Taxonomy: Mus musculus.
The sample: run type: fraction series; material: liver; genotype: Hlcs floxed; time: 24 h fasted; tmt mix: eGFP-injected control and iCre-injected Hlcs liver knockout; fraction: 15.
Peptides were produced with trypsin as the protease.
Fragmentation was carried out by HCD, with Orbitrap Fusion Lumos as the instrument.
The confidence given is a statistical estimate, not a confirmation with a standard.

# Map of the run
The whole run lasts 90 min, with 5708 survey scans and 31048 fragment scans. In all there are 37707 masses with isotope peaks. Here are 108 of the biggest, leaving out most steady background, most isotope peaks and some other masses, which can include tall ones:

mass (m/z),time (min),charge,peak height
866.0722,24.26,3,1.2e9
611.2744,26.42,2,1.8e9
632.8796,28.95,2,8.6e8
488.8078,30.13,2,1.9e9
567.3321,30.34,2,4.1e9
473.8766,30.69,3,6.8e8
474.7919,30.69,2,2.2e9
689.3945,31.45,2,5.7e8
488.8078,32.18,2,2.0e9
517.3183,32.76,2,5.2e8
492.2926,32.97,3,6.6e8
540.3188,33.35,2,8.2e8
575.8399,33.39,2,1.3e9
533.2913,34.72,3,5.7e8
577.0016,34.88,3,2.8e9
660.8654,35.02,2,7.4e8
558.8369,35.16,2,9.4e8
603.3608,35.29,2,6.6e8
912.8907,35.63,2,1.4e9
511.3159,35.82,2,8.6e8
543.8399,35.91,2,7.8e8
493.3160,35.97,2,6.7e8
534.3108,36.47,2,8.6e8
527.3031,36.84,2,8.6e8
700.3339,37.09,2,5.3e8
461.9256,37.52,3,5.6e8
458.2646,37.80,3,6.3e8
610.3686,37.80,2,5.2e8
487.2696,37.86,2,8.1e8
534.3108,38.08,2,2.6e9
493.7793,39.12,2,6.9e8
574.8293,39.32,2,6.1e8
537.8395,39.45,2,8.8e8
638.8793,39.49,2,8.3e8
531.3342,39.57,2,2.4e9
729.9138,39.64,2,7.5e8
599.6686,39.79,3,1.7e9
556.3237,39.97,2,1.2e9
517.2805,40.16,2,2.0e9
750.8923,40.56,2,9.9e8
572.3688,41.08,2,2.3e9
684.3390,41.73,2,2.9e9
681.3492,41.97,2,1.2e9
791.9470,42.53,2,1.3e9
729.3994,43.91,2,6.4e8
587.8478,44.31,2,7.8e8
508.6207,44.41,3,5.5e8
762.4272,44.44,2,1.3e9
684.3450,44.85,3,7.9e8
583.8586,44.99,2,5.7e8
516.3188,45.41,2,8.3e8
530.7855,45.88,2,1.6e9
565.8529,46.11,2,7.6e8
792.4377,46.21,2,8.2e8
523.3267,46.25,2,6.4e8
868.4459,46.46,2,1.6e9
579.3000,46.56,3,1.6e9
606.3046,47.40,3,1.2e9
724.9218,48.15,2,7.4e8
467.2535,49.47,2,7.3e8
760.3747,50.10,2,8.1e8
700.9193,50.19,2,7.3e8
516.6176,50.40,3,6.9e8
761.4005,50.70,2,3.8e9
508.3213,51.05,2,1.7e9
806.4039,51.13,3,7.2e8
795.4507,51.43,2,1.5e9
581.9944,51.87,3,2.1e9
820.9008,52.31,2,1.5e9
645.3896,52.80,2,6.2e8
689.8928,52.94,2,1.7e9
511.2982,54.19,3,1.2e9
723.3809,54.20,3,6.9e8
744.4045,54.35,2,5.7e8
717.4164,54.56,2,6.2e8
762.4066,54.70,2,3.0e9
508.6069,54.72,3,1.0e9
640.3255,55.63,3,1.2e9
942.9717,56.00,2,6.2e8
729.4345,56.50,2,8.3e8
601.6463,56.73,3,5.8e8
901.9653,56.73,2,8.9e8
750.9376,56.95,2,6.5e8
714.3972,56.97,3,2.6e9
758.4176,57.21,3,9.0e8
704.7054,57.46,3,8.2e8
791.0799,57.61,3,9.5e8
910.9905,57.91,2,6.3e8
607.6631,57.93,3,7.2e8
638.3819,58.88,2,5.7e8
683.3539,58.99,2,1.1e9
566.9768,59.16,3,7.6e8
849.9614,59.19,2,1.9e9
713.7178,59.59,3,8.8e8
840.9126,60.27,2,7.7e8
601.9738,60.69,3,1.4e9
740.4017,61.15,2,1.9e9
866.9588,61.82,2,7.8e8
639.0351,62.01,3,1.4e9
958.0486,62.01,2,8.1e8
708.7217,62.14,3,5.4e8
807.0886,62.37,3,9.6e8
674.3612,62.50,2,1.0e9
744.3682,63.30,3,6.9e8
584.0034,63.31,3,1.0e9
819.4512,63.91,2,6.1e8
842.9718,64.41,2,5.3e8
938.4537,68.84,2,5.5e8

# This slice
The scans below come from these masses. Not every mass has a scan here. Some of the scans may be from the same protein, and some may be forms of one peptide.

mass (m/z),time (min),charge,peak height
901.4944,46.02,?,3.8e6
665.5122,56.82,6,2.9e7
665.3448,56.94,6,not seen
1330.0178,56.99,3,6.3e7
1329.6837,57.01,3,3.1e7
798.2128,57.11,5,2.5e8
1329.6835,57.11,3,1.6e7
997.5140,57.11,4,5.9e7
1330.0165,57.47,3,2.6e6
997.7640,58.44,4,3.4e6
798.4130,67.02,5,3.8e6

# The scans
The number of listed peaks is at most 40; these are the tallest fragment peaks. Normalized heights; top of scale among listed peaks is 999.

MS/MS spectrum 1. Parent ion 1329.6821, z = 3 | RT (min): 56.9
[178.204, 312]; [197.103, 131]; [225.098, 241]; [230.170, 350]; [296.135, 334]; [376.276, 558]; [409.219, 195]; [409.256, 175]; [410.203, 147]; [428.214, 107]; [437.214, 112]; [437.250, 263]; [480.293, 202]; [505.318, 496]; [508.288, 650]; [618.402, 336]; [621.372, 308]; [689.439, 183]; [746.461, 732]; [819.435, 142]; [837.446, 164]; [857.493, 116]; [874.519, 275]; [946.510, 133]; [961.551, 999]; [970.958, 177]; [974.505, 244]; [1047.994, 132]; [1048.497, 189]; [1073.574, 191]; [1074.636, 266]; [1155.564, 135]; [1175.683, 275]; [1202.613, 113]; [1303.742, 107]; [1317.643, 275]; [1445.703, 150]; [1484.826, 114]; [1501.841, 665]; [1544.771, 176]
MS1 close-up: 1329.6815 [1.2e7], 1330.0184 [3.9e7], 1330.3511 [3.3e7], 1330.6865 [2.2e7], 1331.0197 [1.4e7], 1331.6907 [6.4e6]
Likeliest peptide: VISHAISEHVEDAGVHSGDATLM(ox)LPTQTISQGAIEK(tmt), 0.98
Protein: Carbamoyl-phosphate synthase [ammonia], mitochondrial (Cps1, Q8C196)
Annotated peaks: 376.28 y1, 505.32 y2, 618.40 y3, 689.44 y4, 746.46 y5, 874.52 y6, 961.55 y7, 1074.64 y8, 1175.68 y9, 1303.74 y10, 1501.84 y12, 437.25 b4, 508.29 b5, 621.37 b6, 837.45 b8, 974.51 b9, 1073.57 b10, 1202.61 b11, 1317.64 b12, 1445.70 b14, 1544.77 b15, 970.96 b19²⁺, 857.49 y6-NH3, 1484.83 y12-NH3, 819.44 b8-H2O, 1047.99 b21-H2O²⁺, 409.26 a4, 480.29 a5, 946.51 a9, 197.10 int SH-CO, 225.10 int SH, 296.14 int SHA, 409.22 int ISHA, 428.21 int PTQT, 230.17 intact tag, 1048.50 b21-H2O²⁺ 13C

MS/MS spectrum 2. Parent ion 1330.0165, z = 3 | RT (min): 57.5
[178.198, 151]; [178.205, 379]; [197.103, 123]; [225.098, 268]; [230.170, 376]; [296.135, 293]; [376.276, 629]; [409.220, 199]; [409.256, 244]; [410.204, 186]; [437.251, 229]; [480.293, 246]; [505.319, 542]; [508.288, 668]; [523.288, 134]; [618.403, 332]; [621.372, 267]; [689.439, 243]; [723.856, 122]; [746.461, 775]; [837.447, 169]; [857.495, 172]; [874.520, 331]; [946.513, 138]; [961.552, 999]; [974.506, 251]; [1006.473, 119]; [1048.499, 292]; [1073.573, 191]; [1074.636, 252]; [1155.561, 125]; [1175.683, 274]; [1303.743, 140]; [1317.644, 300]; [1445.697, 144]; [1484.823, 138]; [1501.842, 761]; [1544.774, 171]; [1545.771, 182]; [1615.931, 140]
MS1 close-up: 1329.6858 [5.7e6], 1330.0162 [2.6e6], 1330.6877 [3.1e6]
Compared with scan 1, the neutral mass is about 1.00 Da heavier. Recurring here: scan 1's y4, y5, y6, y7, y8, y9, y10 and y12.
Likeliest peptide: (tmt)-SHAISEHVEDAGVHSGDATLMLPTQTISQGAIEK(tmt), 0.90
Protein: Carbamoyl-phosphate synthase [ammonia], mitochondrial (Cps1, Q8C196)
Annotated peaks: 376.28 y1, 505.32 y2, 618.40 y3, 689.44 y4, 746.46 y5, 874.52 y6, 961.55 y7, 1074.64 y8, 1175.68 y9, 1303.74 y10, 1501.84 y12, 857.50 y6-NH3, 1484.82 y12-NH3, 197.10 int HS-CO, 225.10 int HS, 409.22 int HAIS, 230.17 intact tag

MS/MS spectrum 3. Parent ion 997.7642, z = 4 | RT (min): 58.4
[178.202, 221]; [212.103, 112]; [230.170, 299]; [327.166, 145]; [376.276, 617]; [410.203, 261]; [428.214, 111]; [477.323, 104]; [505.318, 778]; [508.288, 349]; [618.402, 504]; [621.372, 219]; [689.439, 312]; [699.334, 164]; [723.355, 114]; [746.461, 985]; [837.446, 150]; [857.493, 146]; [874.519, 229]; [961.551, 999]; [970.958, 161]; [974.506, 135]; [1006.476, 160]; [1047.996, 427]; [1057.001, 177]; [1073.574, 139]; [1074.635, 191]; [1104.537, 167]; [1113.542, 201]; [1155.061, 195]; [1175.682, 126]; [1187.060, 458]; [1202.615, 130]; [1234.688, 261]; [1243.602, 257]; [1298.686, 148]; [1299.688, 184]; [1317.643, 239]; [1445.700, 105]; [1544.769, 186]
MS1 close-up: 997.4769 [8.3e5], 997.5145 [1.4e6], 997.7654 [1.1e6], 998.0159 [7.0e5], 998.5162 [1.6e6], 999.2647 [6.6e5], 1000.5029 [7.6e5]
Same neutral mass as scan 2, at another charge. Recurring here: scan 2's y2, y3, y4, y5, y6, y7, y8 and y9.
Likeliest peptide: (tmt)-SHAISEHVEDAGVHSGDATLMLPTQTISQGAIEK(tmt), 0.90
Protein: Carbamoyl-phosphate synthase [ammonia], mitochondrial (Cps1, Q8C196)
Annotated peaks: 376.28 y1, 505.32 y2, 618.40 y3, 689.44 y4, 746.46 y5, 874.52 y6, 961.55 y7, 1074.64 y8, 1175.68 y9, 857.49 y6-NH3, 327.17 int PTQ, 428.21 int PTQT, 230.17 intact tag

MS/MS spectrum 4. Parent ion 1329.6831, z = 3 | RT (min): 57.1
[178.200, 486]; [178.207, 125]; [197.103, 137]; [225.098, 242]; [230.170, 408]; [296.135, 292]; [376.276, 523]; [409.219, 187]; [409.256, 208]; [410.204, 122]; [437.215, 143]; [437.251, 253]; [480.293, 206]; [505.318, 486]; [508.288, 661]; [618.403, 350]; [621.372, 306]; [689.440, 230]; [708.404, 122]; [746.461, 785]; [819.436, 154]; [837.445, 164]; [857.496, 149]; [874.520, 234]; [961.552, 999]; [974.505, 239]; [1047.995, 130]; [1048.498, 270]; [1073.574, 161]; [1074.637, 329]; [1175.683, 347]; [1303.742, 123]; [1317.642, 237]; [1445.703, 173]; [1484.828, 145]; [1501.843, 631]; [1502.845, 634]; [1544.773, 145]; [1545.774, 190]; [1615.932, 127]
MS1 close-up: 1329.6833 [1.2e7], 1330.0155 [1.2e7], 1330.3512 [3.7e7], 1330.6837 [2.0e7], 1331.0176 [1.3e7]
The same precursor as scan 1 and at about the same time. Shared peaks include scan 1's y4, y5, y6, y7, y8, y9, y10 and y12.
Likeliest peptide: VISHAISEHVEDAGVHSGDATLM(ox)LPTQTISQGAIEK(tmt), 0.95
Protein: Carbamoyl-phosphate synthase [ammonia], mitochondrial (Cps1, Q8C196)
Annotated peaks: 376.28 y1, 505.32 y2, 618.40 y3, 689.44 y4, 746.46 y5, 874.52 y6, 961.55 y7, 1074.64 y8, 1175.68 y9, 1303.74 y10, 1501.84 y12, 437.25 b4, 508.29 b5, 621.37 b6, 708.40 b7, 837.45 b8, 974.51 b9, 1073.57 b10, 1317.64 b12, 1445.70 b14, 1544.77 b15, 857.50 y6-NH3, 1484.83 y12-NH3, 819.44 b8-H2O, 1048.00 b21-H2O²⁺, 409.26 a4, 480.29 a5, 197.10 int SH-CO, 225.10 int SH, 296.14 int SHA, 409.22 int ISHA, 230.17 intact tag, 1048.50 b21-H2O²⁺ 13C, 1502.85 y12 13C, 1545.77 b15 13C

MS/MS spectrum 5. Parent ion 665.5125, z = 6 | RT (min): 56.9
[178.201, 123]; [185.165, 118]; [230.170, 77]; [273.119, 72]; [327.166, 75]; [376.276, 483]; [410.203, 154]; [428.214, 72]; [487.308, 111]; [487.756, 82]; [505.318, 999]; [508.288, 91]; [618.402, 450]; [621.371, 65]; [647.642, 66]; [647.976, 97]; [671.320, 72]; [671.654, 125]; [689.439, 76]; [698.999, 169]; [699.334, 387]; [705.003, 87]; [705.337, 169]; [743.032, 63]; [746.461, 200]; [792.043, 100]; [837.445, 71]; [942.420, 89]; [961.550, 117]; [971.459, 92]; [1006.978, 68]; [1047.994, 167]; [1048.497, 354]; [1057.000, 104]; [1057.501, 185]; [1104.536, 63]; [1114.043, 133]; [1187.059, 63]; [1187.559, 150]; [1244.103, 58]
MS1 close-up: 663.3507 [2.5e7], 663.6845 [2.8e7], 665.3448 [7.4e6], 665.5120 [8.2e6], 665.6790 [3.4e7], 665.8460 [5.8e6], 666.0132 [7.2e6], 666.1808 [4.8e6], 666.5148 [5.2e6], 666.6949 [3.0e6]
The same neutral mass as scan 3, at another charge, but 2 min earlier. The peaks in common include that scan's y1, y2, y3, y4, y5 and y7.
Likeliest peptide: (tmt)-SHAISEHVEDAGVHSGDATLMLPTQTISQGAIEK(tmt), 0.60
Protein: Carbamoyl-phosphate synthase [ammonia], mitochondrial (Cps1, Q8C196), if the peptide is right
Annotated peaks: 376.28 y1, 505.32 y2, 618.40 y3, 689.44 y4, 746.46 y5, 961.55 y7, 1187.56 b21²⁺, 792.04 b21³⁺, 1244.10 b22²⁺, 487.31 y2-H2O, 273.12 int SQG, 327.17 int PTQ, 428.21 int PTQT, 230.17 intact tag

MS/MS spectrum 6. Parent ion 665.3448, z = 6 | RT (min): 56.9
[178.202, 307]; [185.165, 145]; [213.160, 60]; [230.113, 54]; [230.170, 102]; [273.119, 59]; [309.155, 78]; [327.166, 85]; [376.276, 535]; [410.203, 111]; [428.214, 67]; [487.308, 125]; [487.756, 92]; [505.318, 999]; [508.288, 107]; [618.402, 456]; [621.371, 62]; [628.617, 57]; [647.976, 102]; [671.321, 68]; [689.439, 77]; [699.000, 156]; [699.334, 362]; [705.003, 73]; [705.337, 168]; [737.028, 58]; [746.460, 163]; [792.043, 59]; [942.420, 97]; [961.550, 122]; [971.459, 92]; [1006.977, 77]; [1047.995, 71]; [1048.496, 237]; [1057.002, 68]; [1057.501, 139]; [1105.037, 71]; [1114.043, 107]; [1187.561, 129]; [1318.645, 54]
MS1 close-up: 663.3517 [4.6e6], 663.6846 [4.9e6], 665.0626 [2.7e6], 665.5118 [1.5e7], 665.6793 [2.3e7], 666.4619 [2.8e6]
The same neutral mass as scan 1, in a different charge state and at about the same time. Recurring here: that scan's b5, b6, y1, y2, y3, y4, y5 and y7.
Likeliest peptide: VISHAISEHVEDAGVHSGDATLM(ox)LPTQTISQGAIEK(tmt), 0.85
Protein: Carbamoyl-phosphate synthase [ammonia], mitochondrial (Cps1, Q8C196)
Annotated peaks: 376.28 y1, 505.32 y2, 618.40 y3, 689.44 y4, 746.46 y5, 961.55 y7, 213.16 b2, 508.29 b5, 621.37 b6, 487.76 b9²⁺, 671.32 b20³⁺, 1057.00 b21²⁺, 705.00 b21³⁺, 487.31 y2-H2O, 1048.00 b21-H2O²⁺, 185.17 a2, 230.11 int TQ, 273.12 int SQG, 309.16 int PTQ-H2O, 327.17 int PTQ, 428.21 int PTQT, 230.17 intact tag, 705.34 b21³⁺ 13C, 1057.50 b21²⁺ 13C

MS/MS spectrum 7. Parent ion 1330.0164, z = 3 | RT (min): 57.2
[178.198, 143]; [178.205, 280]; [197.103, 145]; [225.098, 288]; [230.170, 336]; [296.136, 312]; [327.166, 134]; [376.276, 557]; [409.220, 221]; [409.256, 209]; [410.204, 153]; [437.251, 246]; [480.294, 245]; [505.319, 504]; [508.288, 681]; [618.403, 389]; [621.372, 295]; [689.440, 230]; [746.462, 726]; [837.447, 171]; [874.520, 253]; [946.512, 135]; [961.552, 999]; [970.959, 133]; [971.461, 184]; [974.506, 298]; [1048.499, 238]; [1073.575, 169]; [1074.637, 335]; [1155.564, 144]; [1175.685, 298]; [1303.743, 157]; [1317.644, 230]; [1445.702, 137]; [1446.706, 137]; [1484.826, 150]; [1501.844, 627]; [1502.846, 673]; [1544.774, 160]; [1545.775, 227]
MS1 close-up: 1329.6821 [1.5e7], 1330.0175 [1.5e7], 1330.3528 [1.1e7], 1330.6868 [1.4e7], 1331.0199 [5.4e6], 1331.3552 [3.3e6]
Same precursor as scan 2 and at about the same time. The peaks in common include that scan's y4, y5, y6, y7, y8, y9, y10 and y12.
Likeliest peptide: (tmt)-SHAISEHVEDAGVHSGDATLMLPTQTISQGAIEK(tmt), 0.90
Protein: Carbamoyl-phosphate synthase [ammonia], mitochondrial (Cps1, Q8C196)
Annotated peaks: 376.28 y1, 505.32 y2, 618.40 y3, 689.44 y4, 746.46 y5, 874.52 y6, 961.55 y7, 1074.64 y8, 1175.69 y9, 1303.74 y10, 1501.84 y12, 1484.83 y12-NH3, 197.10 int HS-CO, 225.10 int HS, 327.17 int PTQ, 409.22 int HAIS, 230.17 intact tag, 1502.85 y12 13C

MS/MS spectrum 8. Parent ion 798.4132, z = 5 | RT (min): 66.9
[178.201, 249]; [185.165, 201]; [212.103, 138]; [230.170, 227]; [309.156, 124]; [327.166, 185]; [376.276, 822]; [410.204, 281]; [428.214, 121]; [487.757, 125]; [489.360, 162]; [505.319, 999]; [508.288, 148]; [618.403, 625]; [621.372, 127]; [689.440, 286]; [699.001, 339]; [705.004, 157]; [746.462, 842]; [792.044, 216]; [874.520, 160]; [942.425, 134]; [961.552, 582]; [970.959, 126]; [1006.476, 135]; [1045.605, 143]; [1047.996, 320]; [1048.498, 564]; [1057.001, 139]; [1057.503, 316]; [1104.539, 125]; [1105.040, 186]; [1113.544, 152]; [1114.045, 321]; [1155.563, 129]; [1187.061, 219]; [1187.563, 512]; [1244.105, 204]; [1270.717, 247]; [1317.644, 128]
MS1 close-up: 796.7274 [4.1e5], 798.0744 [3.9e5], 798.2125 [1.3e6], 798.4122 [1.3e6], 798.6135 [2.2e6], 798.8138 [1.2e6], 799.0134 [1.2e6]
The same neutral mass as scan 3, in a different charge state, but 9 min later. The peaks in common include that scan's y1, y2, y3, y4, y5, y6 and y7.
Likeliest peptide: (tmt)-SHAISEHVEDAGVHSGDATLMLPTQTISQGAIEK(tmt), 0.90
Protein: Carbamoyl-phosphate synthase [ammonia], mitochondrial (Cps1, Q8C196)
Annotated peaks: 376.28 y1, 505.32 y2, 618.40 y3, 689.44 y4, 746.46 y5, 874.52 y6, 961.55 y7, 1187.56 b21²⁺, 792.04 b21³⁺, 1244.11 b22²⁺, 309.16 int PTQ-H2O, 327.17 int PTQ, 428.21 int PTQT, 230.17 intact tag

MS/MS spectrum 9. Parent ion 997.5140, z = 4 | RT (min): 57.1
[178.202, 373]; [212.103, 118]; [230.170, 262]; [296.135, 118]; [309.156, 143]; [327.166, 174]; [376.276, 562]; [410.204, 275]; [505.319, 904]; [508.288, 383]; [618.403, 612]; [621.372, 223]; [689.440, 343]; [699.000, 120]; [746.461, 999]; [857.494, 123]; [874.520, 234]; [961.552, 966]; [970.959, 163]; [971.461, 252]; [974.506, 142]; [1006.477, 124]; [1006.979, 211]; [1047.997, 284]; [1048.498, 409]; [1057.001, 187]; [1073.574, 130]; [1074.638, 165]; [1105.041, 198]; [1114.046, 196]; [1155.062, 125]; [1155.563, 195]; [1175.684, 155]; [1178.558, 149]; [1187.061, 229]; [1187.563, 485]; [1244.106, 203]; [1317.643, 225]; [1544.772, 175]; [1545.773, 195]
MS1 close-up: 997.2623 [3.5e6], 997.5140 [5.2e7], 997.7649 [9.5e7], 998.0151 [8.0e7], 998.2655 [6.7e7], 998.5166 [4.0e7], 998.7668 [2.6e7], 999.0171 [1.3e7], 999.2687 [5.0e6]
The same neutral mass as scan 4, at another charge and at about the same time. The peaks in common include that scan's y2, y3, y4, y5, y6, y7, y8 and y9.
Likeliest peptide: VISHAISEHVEDAGVHSGDATLM(ox)LPTQTISQGAIEK(tmt), 0.98
Protein: Carbamoyl-phosphate synthase [ammonia], mitochondrial (Cps1, Q8C196)
Annotated peaks: 376.28 y1, 505.32 y2, 618.40 y3, 689.44 y4, 746.46 y5, 874.52 y6, 961.55 y7, 1074.64 y8, 1175.68 y9, 508.29 b5, 621.37 b6, 974.51 b9, 1073.57 b10, 1317.64 b12, 1544.77 b15, 970.96 b19²⁺, 1006.48 b20²⁺, 1057.00 b21²⁺, 1187.06 b23²⁺, 857.49 y6-NH3, 1048.00 b21-H2O²⁺, 296.14 int SHA, 309.16 int PTQ-H2O, 327.17 int PTQ, 230.17 intact tag, 971.46 b19²⁺ 13C, 1006.98 b20²⁺ 13C, 1048.50 b21-H2O²⁺ 13C, 1187.56 b23²⁺ 13C, 1545.77 b15 13C

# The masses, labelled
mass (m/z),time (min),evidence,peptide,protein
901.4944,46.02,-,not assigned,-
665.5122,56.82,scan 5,(tmt)-SHAISEHVEDAGVHSGDATLMLPTQTISQGAIEK(tmt) (uncertain),"Cps1, if the peptide is right"
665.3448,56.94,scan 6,VISHAISEHVEDAGVHSGDATLM(ox)LPTQTISQGAIEK(tmt),Cps1
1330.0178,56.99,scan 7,(tmt)-SHAISEHVEDAGVHSGDATLMLPTQTISQGAIEK(tmt),Cps1
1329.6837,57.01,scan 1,VISHAISEHVEDAGVHSGDATLM(ox)LPTQTISQGAIEK(tmt),Cps1
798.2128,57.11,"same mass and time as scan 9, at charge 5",VISHAISEHVEDAGVHSGDATLM(ox)LPTQTISQGAIEK(tmt),Cps1
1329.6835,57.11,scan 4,VISHAISEHVEDAGVHSGDATLM(ox)LPTQTISQGAIEK(tmt),Cps1
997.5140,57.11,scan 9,VISHAISEHVEDAGVHSGDATLM(ox)LPTQTISQGAIEK(tmt),Cps1
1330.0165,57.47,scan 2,(tmt)-SHAISEHVEDAGVHSGDATLMLPTQTISQGAIEK(tmt),Cps1
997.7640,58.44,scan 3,(tmt)-SHAISEHVEDAGVHSGDATLMLPTQTISQGAIEK(tmt),Cps1
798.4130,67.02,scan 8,(tmt)-SHAISEHVEDAGVHSGDATLMLPTQTISQGAIEK(tmt),Cps1

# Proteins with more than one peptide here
- Scans 1, 2, 3, 4, 6, 7, 8 and 9: 2 peptides of Carbamoyl-phosphate synthase [ammonia], mitochondrial (Cps1, Q8C196). These scans cover residues 1187-1222 of its 1500 residues. Scan 5 may belong here too.